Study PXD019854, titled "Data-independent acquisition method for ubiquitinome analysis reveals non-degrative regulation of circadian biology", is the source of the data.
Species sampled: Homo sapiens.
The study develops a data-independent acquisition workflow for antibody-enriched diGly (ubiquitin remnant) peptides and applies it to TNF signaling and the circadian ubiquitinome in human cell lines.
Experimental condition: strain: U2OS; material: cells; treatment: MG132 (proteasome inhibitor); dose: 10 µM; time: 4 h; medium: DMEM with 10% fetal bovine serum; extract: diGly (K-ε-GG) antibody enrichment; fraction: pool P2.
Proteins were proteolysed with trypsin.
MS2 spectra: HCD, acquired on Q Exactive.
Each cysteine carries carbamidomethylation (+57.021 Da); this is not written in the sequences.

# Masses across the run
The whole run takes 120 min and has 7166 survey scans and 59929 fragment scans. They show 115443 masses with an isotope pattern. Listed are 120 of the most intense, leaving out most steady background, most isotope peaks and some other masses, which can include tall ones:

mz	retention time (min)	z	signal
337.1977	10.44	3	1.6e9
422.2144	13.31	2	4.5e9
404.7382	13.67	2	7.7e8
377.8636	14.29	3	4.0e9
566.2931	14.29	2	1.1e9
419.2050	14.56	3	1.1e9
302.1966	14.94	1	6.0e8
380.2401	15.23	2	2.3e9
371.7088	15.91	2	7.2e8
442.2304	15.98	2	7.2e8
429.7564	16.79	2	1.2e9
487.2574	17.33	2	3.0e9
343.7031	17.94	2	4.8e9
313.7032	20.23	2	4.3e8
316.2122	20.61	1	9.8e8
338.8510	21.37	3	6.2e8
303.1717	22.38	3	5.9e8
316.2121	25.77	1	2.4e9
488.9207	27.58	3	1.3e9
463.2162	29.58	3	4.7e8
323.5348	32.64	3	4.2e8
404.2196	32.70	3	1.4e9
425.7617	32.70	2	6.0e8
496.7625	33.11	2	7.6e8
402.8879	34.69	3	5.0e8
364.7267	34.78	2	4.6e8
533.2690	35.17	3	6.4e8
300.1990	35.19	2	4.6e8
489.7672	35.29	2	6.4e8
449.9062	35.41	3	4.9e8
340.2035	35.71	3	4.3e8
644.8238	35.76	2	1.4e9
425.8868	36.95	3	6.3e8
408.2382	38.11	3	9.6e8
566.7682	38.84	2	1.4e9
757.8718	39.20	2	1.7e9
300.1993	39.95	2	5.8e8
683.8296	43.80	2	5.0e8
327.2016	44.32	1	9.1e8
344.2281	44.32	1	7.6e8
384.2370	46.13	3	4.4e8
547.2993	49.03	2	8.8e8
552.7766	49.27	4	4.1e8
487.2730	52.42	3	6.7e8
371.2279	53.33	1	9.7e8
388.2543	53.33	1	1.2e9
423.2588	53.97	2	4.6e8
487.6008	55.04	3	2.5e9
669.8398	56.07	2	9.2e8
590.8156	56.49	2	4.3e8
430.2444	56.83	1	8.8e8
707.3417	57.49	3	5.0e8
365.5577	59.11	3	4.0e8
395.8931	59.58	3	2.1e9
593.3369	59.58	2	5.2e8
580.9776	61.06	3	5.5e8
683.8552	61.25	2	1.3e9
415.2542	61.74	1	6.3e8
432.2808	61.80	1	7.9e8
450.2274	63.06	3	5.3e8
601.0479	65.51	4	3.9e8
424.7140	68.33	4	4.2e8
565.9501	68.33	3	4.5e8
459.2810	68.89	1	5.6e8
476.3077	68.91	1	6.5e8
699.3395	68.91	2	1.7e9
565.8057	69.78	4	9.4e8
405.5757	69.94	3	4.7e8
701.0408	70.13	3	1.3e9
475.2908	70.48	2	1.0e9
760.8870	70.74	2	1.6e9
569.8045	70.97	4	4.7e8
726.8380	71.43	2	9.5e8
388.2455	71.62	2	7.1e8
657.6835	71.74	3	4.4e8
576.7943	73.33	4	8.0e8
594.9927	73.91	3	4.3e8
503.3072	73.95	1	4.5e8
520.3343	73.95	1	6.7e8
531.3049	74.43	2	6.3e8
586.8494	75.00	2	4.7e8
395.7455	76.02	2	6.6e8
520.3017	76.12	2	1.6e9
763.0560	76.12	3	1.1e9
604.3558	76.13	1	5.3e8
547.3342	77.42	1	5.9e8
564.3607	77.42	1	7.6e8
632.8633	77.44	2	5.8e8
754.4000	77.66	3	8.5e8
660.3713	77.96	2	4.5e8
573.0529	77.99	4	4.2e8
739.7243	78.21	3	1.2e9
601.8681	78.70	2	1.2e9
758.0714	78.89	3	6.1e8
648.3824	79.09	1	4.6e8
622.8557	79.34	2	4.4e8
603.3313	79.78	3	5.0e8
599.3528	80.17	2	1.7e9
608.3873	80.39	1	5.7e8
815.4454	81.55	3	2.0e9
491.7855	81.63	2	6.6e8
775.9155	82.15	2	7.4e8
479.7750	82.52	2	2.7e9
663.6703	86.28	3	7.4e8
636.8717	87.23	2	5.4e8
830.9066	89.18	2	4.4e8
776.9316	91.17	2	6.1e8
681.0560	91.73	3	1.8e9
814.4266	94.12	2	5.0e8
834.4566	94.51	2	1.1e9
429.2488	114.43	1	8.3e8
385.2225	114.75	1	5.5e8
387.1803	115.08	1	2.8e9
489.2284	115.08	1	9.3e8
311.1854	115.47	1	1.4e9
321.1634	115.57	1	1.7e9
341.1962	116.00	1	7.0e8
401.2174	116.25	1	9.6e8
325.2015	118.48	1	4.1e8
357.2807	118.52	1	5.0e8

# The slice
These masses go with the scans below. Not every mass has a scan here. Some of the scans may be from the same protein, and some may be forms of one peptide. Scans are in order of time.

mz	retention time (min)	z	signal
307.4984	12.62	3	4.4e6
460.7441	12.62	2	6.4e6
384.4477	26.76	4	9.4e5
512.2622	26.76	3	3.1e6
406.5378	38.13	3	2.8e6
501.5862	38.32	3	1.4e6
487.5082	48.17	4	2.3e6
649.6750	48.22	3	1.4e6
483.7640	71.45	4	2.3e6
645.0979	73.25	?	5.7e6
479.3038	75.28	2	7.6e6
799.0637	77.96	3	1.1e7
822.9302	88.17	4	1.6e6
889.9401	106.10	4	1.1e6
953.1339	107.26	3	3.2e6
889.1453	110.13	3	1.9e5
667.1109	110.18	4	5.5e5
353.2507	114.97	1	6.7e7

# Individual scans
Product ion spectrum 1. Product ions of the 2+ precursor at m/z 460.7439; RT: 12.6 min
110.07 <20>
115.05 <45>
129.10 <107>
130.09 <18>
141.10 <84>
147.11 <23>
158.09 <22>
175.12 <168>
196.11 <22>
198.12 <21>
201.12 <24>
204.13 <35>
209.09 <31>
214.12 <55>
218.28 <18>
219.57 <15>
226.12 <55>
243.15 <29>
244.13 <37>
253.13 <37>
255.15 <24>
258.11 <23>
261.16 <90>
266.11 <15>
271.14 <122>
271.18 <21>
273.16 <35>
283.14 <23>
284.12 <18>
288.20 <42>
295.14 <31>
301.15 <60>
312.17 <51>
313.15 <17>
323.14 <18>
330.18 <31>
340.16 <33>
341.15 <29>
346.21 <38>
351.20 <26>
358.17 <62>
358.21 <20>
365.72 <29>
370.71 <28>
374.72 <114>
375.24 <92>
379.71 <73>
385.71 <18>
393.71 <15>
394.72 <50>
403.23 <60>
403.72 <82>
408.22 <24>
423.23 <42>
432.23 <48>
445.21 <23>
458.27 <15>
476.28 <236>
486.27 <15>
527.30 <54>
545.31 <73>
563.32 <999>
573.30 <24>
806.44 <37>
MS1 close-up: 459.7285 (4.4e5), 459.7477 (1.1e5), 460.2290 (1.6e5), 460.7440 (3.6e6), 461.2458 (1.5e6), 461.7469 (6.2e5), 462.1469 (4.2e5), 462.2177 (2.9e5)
Fragment ions:
* 563.32 = y5
* 476.28 = y4
* 175.12 = y1
* 375.24 = y3
* 545.31 = y5-H2O
* 358.17 = b2
* 403.23 = y6^2
* 394.72 = y6-NH3^2
* 288.20 = y2
* 273.16 = y5-H2O^2
* 340.16 = b2-H2O
* 330.18 = a2
* 341.15 = b2-NH3
* 201.12 = int SI
* 445.21 = b3
* 158.09 = y1-NH3
* 271.18 = y2-NH3
* 358.21 = y3-NH3
* 458.27 = y4-H2O
Hits: {"DK[GG]STSIR": 0.95}

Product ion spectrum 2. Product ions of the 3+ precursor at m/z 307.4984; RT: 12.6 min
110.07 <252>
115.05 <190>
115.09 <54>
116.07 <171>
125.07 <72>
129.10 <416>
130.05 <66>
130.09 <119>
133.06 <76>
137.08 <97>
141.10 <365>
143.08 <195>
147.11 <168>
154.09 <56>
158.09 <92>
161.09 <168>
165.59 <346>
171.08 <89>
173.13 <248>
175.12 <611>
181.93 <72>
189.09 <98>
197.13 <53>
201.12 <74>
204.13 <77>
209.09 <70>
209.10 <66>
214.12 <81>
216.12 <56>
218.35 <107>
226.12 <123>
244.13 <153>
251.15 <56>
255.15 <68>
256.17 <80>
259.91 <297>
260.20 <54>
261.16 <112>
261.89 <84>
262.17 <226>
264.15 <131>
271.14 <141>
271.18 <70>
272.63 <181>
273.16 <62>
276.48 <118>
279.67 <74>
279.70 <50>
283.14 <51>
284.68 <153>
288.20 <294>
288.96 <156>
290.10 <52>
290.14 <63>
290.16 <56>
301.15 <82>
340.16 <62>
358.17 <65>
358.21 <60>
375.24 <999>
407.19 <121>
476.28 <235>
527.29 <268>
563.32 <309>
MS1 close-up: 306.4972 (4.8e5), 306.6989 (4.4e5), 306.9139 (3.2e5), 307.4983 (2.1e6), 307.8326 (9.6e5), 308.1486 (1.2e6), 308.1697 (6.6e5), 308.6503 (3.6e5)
The same neutral mass as scan 1, at another charge and at about the same time. Shared peaks include scan 1's b2, y1, y2, y3, y4 and y5.
Fragment ions:
* 375.24 = y3
* 175.12 = y1
* 563.32 = y5
* 288.20 = y2
* 476.28 = y4
* 158.09 = y1-NH3
* 171.08 = b2-NH3^2
* 271.18 = y2-NH3
* 358.17 = b2
* 340.16 = b2-H2O
* 273.16 = y5-H2O^2
* 358.21 = y3-NH3
Hits: {"DK[GG]STSIR": 0.95}

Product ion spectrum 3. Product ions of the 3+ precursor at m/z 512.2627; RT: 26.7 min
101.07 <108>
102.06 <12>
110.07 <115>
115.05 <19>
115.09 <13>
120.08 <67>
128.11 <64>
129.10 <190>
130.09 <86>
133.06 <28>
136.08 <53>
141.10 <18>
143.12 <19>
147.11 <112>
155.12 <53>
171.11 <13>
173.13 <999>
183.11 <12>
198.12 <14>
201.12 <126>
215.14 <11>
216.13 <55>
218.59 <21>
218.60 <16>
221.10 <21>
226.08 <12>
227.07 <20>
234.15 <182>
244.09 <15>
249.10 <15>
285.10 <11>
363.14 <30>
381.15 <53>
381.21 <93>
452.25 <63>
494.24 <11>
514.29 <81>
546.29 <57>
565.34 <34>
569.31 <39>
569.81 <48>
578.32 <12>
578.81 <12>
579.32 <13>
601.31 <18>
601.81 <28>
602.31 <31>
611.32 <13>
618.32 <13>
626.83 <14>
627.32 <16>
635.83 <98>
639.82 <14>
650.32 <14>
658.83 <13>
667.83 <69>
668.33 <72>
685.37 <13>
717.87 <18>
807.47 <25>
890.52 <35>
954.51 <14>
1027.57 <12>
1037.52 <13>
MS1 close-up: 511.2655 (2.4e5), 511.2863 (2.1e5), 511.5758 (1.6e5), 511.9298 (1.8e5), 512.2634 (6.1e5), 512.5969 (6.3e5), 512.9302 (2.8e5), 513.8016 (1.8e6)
Fragment ions:
* 173.13 = a2
* 129.10 = y1-H2O
* 234.15 = y2
* 201.12 = b2
* 110.07 = immonium H
* 147.11 = y1
* 101.07 = immonium Q
* 635.83 = y10-CH4SO^2
* 381.21 = y3
* 130.09 = y1-NH3
* 514.29 = y8-CH4SO^2
* 668.33 = y10^2+i
* 667.83 = y10^2
* 120.08 = immonium F
* 452.25 = y4
* 546.29 = y8^2
* 216.13 = y2-H2O
* 381.15 = int DQH
* 565.34 = y5
* 602.31 = y9-NH3^2+i
* 601.81 = y9-NH3^2
* 807.47 = y6
* 601.31 = y9-H2O^2
* 244.09 = int DQ
* 954.51 = y7
* 658.83 = y10-H2O^2
* 183.11 = b2-H2O
* 1027.57 = y8-CH4SO
* 285.10 = int HM[Oxidation]
Hits: {"TVDQHM[Oxidation]K[GG]LAFSK": 0.99}

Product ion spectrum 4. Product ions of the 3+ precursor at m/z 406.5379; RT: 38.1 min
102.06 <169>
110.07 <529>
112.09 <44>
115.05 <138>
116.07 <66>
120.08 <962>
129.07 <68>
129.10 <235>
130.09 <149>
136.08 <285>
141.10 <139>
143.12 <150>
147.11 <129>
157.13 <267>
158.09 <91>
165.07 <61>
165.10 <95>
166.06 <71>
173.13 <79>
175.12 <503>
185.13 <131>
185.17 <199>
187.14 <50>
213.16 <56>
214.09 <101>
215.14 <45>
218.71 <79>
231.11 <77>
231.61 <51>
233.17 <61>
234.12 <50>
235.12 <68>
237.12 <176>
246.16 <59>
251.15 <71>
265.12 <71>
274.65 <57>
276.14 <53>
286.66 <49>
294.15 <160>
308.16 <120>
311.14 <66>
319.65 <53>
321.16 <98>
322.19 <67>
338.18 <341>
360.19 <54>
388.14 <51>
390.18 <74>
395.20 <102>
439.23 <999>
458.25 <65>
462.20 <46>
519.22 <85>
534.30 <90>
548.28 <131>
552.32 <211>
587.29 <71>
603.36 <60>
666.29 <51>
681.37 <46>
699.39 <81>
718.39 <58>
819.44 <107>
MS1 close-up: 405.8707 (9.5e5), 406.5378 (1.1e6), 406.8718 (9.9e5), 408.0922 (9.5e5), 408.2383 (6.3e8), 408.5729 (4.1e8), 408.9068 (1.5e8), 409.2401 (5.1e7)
Fragment ions:
* 439.23 = y3
* 120.08 = immonium F
* 175.12 = y1
* 338.18 = y2
* 136.08 = immonium Y
* 552.32 = y4
* 237.12 = int TY-CO
* 102.06 = immonium E
* 321.16 = y2-NH3
* 158.09 = y1-NH3
* 534.30 = y4-H2O
* 519.22 = b3
* 699.39 = y5
* 390.18 = b2
* 265.12 = int TY
* 666.29 = b4
* 187.14 = int LT-CO
* 681.37 = y5-H2O
* 215.14 = int LT
* 112.09 = immonium R-NH3
Hits: {"M[Oxidation]K[GG]EFLTYR": 0.99}

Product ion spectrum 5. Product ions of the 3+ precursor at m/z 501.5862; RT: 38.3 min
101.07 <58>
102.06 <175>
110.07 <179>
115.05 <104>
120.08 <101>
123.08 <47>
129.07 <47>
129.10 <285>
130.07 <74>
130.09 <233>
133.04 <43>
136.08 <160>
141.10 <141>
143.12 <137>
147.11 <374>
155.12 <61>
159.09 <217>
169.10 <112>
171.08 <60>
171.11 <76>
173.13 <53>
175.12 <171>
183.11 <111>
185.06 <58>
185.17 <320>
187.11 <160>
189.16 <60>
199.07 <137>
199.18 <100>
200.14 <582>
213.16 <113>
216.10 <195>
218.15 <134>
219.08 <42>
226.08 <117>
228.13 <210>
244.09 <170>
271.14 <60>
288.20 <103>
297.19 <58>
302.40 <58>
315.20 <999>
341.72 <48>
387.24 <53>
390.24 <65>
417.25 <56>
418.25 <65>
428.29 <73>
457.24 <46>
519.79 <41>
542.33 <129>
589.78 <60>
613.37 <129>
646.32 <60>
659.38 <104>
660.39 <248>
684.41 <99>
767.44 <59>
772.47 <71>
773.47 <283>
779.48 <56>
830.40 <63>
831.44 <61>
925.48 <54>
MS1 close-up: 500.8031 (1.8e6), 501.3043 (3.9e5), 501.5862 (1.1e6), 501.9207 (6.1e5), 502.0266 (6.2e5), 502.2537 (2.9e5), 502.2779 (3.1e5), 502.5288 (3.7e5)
Fragment ions:
* 315.20 = y3
* 200.14 = y2-H2O
* 147.11 = y1
* 129.10 = y1-H2O
* 130.09 = y1-NH3
* 159.09 = immonium W
* 216.10 = a2
* 102.06 = immonium E
* 244.09 = b2
* 218.15 = y2
* 613.37 = y6
* 542.33 = y5
* 226.08 = b2-H2O
* 684.41 = y7
* 428.29 = y4
* 831.44 = y8
* 767.44 = y8-CH4SO
* 297.19 = y3-H2O
Hits: {"NEWK[GG]M[Oxidation]AANIPAK": 0.99}

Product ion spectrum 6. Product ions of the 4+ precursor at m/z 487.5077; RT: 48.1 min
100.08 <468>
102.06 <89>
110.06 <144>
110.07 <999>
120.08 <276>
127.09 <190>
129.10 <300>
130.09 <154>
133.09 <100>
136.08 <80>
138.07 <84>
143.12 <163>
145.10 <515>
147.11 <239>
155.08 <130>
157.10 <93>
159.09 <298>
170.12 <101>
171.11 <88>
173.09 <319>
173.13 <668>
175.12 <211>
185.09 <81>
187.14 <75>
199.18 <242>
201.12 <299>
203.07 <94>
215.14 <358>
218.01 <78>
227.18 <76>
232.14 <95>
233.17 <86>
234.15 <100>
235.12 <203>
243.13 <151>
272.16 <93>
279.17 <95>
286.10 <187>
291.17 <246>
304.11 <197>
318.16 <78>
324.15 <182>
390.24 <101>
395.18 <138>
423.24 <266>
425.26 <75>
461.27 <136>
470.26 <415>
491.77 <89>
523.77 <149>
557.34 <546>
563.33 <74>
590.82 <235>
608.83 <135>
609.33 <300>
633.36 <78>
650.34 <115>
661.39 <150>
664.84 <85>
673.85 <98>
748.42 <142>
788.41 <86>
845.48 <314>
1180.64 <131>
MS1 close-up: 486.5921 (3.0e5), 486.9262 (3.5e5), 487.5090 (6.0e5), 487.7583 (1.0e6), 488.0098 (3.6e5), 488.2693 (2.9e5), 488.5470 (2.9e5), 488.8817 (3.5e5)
Fragment ions:
* 110.07 = immonium H
* 145.10 = a2
* 173.09 = b2
* 845.48 = y9
* 129.10 = y1-H2O
* 159.09 = immonium W
* 423.24 = y9^2
* 291.17 = y3
* 147.11 = y1
* 590.82 = y12^2
* 130.09 = y1-NH3
* 661.39 = y7
* 748.42 = y8
* 395.18 = int AWH
* 461.27 = y5
* 1180.64 = y12
* 155.08 = b2-H2O
* 650.34 = y13-H2O^2
* 390.24 = y4
* 234.15 = y2
* 272.16 = y6-NH3^2
* 491.77 = y10^2
Hits: {"ATSLAWHPTHPSTVAVGSK": 0.99}

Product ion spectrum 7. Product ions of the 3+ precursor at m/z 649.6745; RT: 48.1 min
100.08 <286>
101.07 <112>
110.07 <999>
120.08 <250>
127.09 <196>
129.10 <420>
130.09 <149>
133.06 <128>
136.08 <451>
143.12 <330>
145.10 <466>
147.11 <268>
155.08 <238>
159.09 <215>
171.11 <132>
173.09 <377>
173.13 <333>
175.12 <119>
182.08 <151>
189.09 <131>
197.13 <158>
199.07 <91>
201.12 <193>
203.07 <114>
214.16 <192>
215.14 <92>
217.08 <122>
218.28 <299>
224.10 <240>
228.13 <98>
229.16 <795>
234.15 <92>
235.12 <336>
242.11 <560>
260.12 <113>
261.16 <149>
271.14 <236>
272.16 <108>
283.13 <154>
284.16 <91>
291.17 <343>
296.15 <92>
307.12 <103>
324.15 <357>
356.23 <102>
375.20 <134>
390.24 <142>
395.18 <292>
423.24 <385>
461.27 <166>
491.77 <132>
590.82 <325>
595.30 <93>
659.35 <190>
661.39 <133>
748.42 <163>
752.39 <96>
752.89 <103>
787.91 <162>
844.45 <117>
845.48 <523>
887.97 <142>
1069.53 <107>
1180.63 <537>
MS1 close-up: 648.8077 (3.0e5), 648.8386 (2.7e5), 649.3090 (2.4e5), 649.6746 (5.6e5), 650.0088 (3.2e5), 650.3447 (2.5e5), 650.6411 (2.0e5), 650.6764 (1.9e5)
The same neutral mass as scan 6, at another charge and at about the same time. Recurring here: that scan's y5, y7, y8, y9, y9^2, y10^2, y12 and y12^2.
Fragment ions:
* 110.07 = immonium H
* 242.11 = b3-H2O
* 1180.63 = y12
* 845.48 = y9
* 145.10 = a2
* 129.10 = y1-H2O
* 423.24 = y9^2
* 173.09 = b2
* 324.15 = int WH
* 291.17 = y3
* 235.12 = int HP
* 173.13 = int SL-CO
* 143.12 = int VA-CO
* 590.82 = y12^2
* 395.18 = int AWH
* 147.11 = y1
* 155.08 = b2-H2O
* 159.09 = immonium W
* 201.12 = int SL
* 659.35 = y13^2
* 461.27 = y5
* 748.42 = y8
* 787.91 = y15^2
* 130.09 = y1-NH3
* 887.97 = y17^2
* 390.24 = y4
* 661.39 = y7
* 171.11 = int VA
* 491.77 = y10^2
* 189.09 = int TS
* 844.45 = y16^2
* 260.12 = b3
* 272.16 = y6-NH3^2
* 752.89 = y14^2+i
* 228.13 = int AVG
* 752.39 = y14^2
* 234.15 = y2
* 296.15 = int WH-CO
Hits: {"ATSLAWHPTHPSTVAVGSK": 0.99}

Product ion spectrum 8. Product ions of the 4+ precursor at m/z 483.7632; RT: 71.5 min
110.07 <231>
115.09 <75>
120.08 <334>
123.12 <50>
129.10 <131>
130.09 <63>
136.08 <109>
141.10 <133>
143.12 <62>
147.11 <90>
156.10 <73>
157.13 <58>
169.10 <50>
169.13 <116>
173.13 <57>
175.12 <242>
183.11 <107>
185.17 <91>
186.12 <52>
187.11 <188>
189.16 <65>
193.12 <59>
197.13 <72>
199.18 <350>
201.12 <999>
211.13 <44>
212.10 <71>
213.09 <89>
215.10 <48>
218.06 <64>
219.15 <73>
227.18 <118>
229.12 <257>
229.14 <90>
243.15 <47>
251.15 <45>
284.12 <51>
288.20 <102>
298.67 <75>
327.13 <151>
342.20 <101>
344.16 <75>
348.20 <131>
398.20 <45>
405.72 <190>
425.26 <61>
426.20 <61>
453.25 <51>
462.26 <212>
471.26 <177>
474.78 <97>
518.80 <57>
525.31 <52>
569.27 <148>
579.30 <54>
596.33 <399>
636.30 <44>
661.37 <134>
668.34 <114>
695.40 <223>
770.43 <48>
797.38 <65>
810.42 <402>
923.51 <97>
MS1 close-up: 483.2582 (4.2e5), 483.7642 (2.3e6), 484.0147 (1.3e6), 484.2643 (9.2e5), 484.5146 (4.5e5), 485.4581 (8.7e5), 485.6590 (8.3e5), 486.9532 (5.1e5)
Fragment ions:
* 201.12 = a2
* 810.42 = y7
* 596.33 = y5
* 199.18 = int LL-CO
* 229.12 = b2
* 175.12 = y1
* 110.07 = immonium H
* 695.40 = y6
* 462.26 = y8^2
* 405.72 = y7^2
* 187.11 = int DV-CO
* 471.26 = b3
* 327.13 = int PDN
* 569.27 = int K[GG]PDN
* 348.20 = y6^2
* 227.18 = int LL
* 288.20 = y2
* 342.20 = int LLD
* 923.51 = y8
* 213.09 = int PD
* 298.67 = y5^2
* 797.38 = b6
* 425.26 = y3
* 426.20 = int PDNV
* 518.80 = y9^2
* 579.30 = y5-NH3
* 453.25 = b3-H2O
* 215.10 = int DV
* 251.15 = int HI
Hits: {"DIK[GG]PDNVLLDVNGHIR": 0.99}

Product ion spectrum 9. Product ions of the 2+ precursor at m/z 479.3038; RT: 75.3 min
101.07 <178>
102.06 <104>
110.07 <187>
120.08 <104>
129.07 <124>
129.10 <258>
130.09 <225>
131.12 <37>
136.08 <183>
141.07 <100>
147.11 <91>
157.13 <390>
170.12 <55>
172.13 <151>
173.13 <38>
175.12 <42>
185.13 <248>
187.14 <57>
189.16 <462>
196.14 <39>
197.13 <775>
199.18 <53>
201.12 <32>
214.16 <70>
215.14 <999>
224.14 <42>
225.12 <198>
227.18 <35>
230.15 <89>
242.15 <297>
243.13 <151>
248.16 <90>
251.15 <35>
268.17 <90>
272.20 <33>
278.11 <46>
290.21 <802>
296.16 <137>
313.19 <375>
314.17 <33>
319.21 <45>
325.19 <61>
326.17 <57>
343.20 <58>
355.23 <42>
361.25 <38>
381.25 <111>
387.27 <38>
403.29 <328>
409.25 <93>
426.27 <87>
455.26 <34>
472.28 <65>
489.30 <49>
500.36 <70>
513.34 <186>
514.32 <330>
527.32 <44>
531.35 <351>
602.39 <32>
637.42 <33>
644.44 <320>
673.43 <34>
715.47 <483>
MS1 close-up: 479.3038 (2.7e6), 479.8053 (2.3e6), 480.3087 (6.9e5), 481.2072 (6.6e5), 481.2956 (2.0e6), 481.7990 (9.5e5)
Fragment ions:
* 215.14 = a2
* 715.47 = y7
* 531.35 = y5
* 514.32 = y5-NH3
* 644.44 = y6
* 129.10 = y1-H2O
* 130.09 = y1-NH3
* 225.12 = b2-H2O
* 513.34 = y5-H2O
* 243.13 = b2
* 296.16 = b3-H2O
* 102.06 = a1
* 409.25 = b4-H2O
* 147.11 = y1
* 343.20 = int ALSA
* 314.17 = b3
Hits: {"ELALSALLK": 0.75}

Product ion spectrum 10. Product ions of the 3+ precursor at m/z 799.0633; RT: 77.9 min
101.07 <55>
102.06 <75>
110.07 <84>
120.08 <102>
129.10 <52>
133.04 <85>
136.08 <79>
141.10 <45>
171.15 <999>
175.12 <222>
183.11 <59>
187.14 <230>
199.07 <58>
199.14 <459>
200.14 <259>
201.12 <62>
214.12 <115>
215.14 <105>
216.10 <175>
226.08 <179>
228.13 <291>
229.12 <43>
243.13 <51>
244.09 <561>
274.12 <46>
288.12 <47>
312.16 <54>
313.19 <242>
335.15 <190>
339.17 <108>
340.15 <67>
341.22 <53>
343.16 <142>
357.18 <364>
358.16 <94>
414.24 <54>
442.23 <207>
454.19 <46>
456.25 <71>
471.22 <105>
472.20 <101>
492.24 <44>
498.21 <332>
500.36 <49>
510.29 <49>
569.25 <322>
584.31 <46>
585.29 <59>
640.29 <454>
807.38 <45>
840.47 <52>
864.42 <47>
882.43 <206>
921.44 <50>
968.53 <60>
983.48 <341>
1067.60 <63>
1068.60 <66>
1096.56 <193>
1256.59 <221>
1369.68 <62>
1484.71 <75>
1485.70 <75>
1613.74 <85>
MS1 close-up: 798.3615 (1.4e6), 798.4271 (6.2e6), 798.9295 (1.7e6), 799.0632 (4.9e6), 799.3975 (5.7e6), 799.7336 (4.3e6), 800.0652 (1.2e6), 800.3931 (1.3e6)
Fragment ions:
* 171.15 = a2
* 244.09 = int NE
* 199.14 = b2
* 640.29 = y5
* 357.18 = int NEI
* 983.48 = y7
* 498.21 = y3
* 569.25 = y4
* 228.13 = int IN
* 200.14 = int IN-CO
* 313.19 = b3
* 187.14 = int LT-CO
* 175.12 = y1
* 1256.59 = y9
* 442.23 = b4
* 882.43 = y6
* 1096.56 = y8
* 335.15 = y2
* 226.08 = int NE-H2O
* 216.10 = int NE-CO
* 343.16 = int VNE
* 214.12 = int VN
* 339.17 = int NEI-H2O
* 215.14 = int LT
* 471.22 = int NEIN
* 472.20 = int NIED
* 358.16 = int IED
* 1613.74 = y12
* 133.04 = immonium C(cam)
* 136.08 = immonium Y
* 1485.70 = y11+i
* 1484.71 = y11
* 102.06 = immonium E
* 456.25 = int VNEI
* 340.15 = int IED-H2O
* 201.12 = int DL-CO
* 1369.68 = y10
* 414.24 = a4
* 341.22 = int INI
* 243.13 = int EI
* 274.12 = int LC
* 807.38 = y12^2
* 492.24 = y7^2
* 229.12 = int DL
Hits: {"VVNEINIEDLCLTK[GG]AAYCR": 0.99}

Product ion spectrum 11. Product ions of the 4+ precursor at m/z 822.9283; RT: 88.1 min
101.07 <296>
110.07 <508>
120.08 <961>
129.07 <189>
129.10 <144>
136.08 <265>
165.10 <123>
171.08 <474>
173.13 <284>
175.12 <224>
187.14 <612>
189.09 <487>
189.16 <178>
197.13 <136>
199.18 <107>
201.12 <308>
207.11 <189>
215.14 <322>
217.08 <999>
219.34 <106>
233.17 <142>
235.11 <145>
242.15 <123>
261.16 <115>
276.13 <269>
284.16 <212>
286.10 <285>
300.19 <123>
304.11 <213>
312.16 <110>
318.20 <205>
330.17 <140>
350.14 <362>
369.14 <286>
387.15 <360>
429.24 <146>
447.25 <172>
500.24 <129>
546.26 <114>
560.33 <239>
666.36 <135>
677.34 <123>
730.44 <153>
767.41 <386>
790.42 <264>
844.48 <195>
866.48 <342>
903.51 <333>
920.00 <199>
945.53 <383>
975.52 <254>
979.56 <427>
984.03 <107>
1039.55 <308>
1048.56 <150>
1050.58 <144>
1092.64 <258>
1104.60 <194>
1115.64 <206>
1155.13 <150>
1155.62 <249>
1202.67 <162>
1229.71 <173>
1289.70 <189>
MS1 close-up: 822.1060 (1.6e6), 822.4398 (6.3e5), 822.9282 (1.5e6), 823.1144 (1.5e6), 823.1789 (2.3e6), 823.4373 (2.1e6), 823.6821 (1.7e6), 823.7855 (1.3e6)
Fragment ions:
* 217.08 = b2
* 120.08 = immonium F
* 187.14 = int TL-CO
* 110.07 = immonium H
* 189.09 = a2
* 979.56 = y8
* 767.41 = y6
* 350.14 = int SFD
* 387.15 = b4-H2O
* 866.48 = y7
* 215.14 = int TL
* 1039.55 = y18-NH3^2
* 201.12 = int LS
* 101.07 = immonium Q
* 286.10 = b3-H2O
* 173.13 = int LS-CO
* 136.08 = immonium Y
* 1092.64 = y9
* 975.52 = y17-NH3^2
* 1155.62 = y20^2+i
* 175.12 = y1
* 304.11 = b3
* 920.00 = y16^2
* 1104.60 = y19^2
* 207.11 = int SF-CO
* 1229.71 = y10
* 1202.67 = y21-H2O^2
* 1155.13 = y20^2
* 235.11 = int SF
* 330.17 = int DLT
* 197.13 = int TL-H2O
* 666.36 = y5
* 500.24 = b5-H2O
* 242.15 = int LQ
* 312.16 = int DLT-H2O
* 984.03 = y17^2
Hits: {"TDSTLSFDLTLQQGSHTNIHLLVTTYNLR": 0.90}

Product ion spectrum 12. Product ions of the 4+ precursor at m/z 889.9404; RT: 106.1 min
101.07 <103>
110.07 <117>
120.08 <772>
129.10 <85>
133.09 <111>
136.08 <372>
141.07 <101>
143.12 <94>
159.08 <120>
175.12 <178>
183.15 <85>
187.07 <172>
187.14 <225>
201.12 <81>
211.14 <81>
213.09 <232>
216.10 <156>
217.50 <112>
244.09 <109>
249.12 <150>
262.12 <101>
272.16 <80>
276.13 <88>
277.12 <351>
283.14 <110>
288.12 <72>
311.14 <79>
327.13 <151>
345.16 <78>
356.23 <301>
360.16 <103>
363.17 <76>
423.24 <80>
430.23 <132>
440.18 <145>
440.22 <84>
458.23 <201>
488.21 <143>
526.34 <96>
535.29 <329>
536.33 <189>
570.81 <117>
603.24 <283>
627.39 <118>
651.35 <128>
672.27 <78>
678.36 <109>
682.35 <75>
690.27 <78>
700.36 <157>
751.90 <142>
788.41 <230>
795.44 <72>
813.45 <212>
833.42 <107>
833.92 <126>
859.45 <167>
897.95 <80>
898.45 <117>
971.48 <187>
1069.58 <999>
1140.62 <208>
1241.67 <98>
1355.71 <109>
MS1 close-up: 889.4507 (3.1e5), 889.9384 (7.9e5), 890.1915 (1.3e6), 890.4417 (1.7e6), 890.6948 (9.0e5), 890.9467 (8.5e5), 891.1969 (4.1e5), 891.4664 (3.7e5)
Fragment ions:
* 1069.58 = y9
* 120.08 = immonium F
* 136.08 = immonium Y
* 277.12 = int FE
* 535.29 = y9^2
* 356.23 = int LK[GG]
* 603.24 = int PDFQD
* 213.09 = int PD
* 788.41 = y6
* 813.45 = b7
* 1140.62 = y10
* 458.23 = b5
* 536.33 = y4
* 971.48 = y16^2
* 175.12 = y1
* 187.07 = b2
* 859.45 = y7
* 700.36 = b6
* 216.10 = int NT
* 327.13 = b4-H2O
* 249.12 = int TF
* 440.18 = int FEY
* 488.21 = int PDFQ
* 751.90 = y13^2
* 430.23 = y7^2
* 651.35 = y5
* 833.92 = y14^2+i
* 159.08 = a2
* 898.45 = y15^2+i
* 110.07 = immonium H
* 570.81 = y10^2
* 283.14 = int YF-CO
* 678.36 = y12^2
* 1355.71 = y12
* 244.09 = int QD
* 833.42 = y14^2
* 101.07 = immonium Q
* 360.16 = int PDF
* 262.12 = int FN
* 1241.67 = y11
* 526.34 = int GLK[GG]L
* 276.13 = int FQ
* 183.15 = int LP-CO
* 440.22 = b5-H2O
* 201.12 = int SI
* 211.14 = int LP
* 897.95 = y15^2
* 423.24 = y3
* 272.16 = int TGL
* 311.14 = int YF
* 690.27 = int PDFQDS
* 345.16 = int FNT-H2O
* 363.17 = int FNT
* 682.35 = b6-H2O
* 795.44 = b7-H2O
* 288.12 = b3
Hits: {"ADTGLK[GG]LPDFQDSIFEYFNTAPLAHDLTFR": 0.99}

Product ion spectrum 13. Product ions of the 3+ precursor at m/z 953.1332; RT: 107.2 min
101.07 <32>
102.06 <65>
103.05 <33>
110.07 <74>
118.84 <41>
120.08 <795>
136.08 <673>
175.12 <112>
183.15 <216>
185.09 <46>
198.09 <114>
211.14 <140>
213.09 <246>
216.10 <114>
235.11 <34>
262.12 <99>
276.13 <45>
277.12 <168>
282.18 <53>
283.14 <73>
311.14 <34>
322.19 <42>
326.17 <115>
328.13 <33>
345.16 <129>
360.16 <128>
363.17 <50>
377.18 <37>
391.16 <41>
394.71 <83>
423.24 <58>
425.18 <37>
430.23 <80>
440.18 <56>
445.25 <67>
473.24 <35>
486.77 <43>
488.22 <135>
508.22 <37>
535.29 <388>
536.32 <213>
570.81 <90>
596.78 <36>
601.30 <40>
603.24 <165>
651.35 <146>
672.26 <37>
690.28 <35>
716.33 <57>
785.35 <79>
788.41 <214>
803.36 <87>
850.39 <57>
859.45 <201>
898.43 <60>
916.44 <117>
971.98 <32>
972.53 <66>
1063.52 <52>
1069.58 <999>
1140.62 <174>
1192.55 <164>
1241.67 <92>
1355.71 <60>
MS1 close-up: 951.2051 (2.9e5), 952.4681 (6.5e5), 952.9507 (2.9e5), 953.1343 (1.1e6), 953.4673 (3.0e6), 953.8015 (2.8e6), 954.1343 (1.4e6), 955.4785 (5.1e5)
Against scan 12, the neutral mass is about 699.35 Da lighter. Shared peaks include scan 12's y7, y7^2, y9, y9^2, y10, y10^2, y11 and y12.
Fragment ions:
* 1069.58 = y9
* 120.08 = immonium F
* 136.08 = immonium Y
* 535.29 = y9^2
* 213.09 = int PD
* 183.15 = a2
* 788.41 = y6
* 536.32 = y4
* 859.45 = y7
* 1140.62 = y10
* 277.12 = int FE
* 603.24 = int PDFQD
* 1192.55 = b10
* 651.35 = y5
* 211.14 = b2
* 488.22 = int PDFQ
* 345.16 = int FNT-H2O
* 360.16 = int PDF
* 916.44 = b8
* 326.17 = b3
* 198.09 = int NT-H2O
* 216.10 = int NT
* 175.12 = y1
* 262.12 = int FN
* 1241.67 = y11
* 570.81 = y10^2
* 803.36 = b7
* 394.71 = y6^2
* 430.23 = y7^2
* 785.35 = b7-H2O
* 110.07 = immonium H
* 283.14 = int YF-CO
* 445.25 = a4
* 972.53 = y8
* 102.06 = immonium E
* 898.43 = b8-H2O
* 1355.71 = y12
* 423.24 = y3
* 716.33 = b6
* 440.18 = int FEY
* 282.18 = int APL
* 1063.52 = b9
* 363.17 = int FNT
* 185.09 = int PD-CO
* 276.13 = int FQ
* 486.77 = y8^2
* 322.19 = y2
* 391.16 = int DFQ
* 601.30 = b5
* 425.18 = int YFN
* 473.24 = b4
* 690.28 = int PDFQDS
* 311.14 = int YF
* 101.07 = immonium Q
Hits: {"LPDFQDSIFEYFNTAPLAHDLTFR": 0.98}

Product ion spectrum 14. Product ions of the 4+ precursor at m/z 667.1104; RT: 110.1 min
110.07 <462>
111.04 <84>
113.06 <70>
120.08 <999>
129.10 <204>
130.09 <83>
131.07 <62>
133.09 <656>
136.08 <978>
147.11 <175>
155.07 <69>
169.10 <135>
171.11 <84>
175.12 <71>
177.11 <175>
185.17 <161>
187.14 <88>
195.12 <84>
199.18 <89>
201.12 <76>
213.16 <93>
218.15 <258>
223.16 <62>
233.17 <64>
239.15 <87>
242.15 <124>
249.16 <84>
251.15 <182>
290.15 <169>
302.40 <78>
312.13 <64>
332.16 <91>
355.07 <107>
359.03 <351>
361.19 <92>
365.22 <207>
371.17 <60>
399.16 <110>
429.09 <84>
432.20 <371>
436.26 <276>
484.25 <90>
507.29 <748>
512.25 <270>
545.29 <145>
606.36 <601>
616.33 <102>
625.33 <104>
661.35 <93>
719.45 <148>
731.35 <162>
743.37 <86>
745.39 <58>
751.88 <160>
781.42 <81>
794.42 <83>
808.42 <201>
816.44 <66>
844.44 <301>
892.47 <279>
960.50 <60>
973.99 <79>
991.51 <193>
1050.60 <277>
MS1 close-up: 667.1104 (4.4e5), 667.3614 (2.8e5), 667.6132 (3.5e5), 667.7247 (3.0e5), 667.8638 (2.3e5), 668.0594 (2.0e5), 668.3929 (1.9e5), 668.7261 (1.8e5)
Fragment ions:
* 120.08 = immonium F
* 136.08 = immonium Y
* 507.29 = y5
* 606.36 = y6
* 110.07 = immonium H
* 432.20 = b3
* 844.44 = b7
* 892.47 = b16^2
* 1050.60 = y10
* 436.26 = y4
* 218.15 = y2
* 365.22 = y3
* 129.10 = y1-H2O
* 808.42 = b14^2
* 991.51 = b8
* 251.15 = int HL
* 147.11 = y1
* 290.15 = int AAF
* 731.35 = b6
* 185.17 = int LV-CO
* 751.88 = b13^2
* 719.45 = y7
* 545.29 = b4
* 169.10 = int PA
* 242.15 = int VAA
* 399.16 = int SSSH
* 616.33 = b5
* 213.16 = int LV
* 361.19 = int AAFA
* 332.16 = int PAY
* 171.11 = int VA
* 130.09 = y1-NH3
* 781.42 = y15^2
* 973.99 = b17^2
* 201.12 = y2-NH3
* 816.44 = a7
* 312.13 = int SSH
* 223.16 = int HL-CO
Hits: {"FFHLADLFLSSSHLPAYLVAAFAK": 0.99}

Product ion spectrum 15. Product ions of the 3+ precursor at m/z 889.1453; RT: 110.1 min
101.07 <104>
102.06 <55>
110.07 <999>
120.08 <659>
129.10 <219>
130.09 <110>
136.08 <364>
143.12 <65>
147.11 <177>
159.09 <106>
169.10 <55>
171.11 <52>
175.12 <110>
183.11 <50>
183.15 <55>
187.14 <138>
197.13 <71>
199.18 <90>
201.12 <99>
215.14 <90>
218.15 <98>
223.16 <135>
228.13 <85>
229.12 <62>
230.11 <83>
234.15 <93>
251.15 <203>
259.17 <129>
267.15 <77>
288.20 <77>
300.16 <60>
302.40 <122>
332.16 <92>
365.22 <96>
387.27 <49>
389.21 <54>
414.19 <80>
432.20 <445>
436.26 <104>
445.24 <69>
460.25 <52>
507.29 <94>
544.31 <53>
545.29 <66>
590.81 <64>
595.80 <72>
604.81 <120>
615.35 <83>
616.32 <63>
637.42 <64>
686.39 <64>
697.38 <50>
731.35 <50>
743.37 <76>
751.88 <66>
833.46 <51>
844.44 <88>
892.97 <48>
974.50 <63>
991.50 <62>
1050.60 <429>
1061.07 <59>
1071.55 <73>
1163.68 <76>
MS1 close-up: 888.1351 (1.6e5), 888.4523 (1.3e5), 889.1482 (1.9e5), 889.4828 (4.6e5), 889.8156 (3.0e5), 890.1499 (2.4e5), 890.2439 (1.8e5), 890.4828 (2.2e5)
The same neutral mass as scan 14, at another charge and at about the same time. The peaks in common include scan 14's b8, b13^2, y1, y2, y3, y4, y5 and y10.
Fragment ions:
* 110.07 = immonium H
* 120.08 = immonium F
* 432.20 = b3
* 1050.60 = y10
* 136.08 = immonium Y
* 129.10 = y1-H2O
* 251.15 = int HL
* 147.11 = y1
* 223.16 = int HL-CO
* 130.09 = y1-NH3
* 436.26 = y4
* 201.12 = y2-NH3
* 218.15 = y2
* 365.22 = y3
* 507.29 = y5
* 332.16 = int PAY
* 844.44 = b7
* 615.35 = int PAYLVA
* 414.19 = b3-H2O
* 267.15 = a2
* 1163.68 = y11
* 445.24 = int LPAY
* 545.29 = b4
* 751.88 = b13^2
* 143.12 = int VA-CO
* 616.32 = b5
* 229.12 = int DL
* 991.50 = b8
* 300.16 = int LAD
* 1061.07 = y20^2
* 169.10 = int PA
* 544.31 = int PAYLV
* 171.11 = int VA
* 183.11 = y3^2
* 731.35 = b6
Hits: {"FFHLADLFLSSSHLPAYLVAAFAK": 0.99}

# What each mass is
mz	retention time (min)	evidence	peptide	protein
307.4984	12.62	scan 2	DK[GG]STSIR	QRICH1
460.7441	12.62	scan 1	DK[GG]STSIR	QRICH1
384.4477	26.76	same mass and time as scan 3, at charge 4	TVDQHM[Oxidation]K[GG]LAFSK	QRICH1
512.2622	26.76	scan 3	TVDQHM[Oxidation]K[GG]LAFSK	QRICH1
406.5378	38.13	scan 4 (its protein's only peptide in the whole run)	M[Oxidation]K[GG]EFLTYR	WSB2 (rests on one peptide)
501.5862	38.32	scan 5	NEWK[GG]M[Oxidation]AANIPAK	KBTBD2
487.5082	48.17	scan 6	ATSLAWHPTHPSTVAVGSK	DDB2
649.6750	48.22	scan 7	ATSLAWHPTHPSTVAVGSK	DDB2
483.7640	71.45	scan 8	DIK[GG]PDNVLLDVNGHIR	CDC42BPB
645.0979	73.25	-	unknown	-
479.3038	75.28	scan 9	ELALSALLK (uncertain)	NOC4L, if the peptide is right
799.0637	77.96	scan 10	VVNEINIEDLCLTK[GG]AAYCR	CISD2
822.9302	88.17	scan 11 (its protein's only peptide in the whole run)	TDSTLSFDLTLQQGSHTNIHLLVTTYNLR	ADNP (rests on one peptide)
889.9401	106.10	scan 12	ADTGLK[GG]LPDFQDSIFEYFNTAPLAHDLTFR	CDC42BPB
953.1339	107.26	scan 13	LPDFQDSIFEYFNTAPLAHDLTFR	CDC42BPB
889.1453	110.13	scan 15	FFHLADLFLSSSHLPAYLVAAFAK	NOC4L
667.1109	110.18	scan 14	FFHLADLFLSSSHLPAYLVAAFAK	NOC4L
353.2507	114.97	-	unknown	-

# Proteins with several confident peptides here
- Scans 1, 2 and 3: 2 peptides of Transcriptional regulator QRICH1 (QRICH1, Q2TAL8). These scans cover residues 638-649 and 663-669 of its 776 residues.
- Scans 8, 12 and 13: 3 peptides of Serine/threonine-protein kinase MRCK beta (CDC42BPB, Q9Y5S2). These scans cover residues 200-215 and 938-967 of its 1711 residues.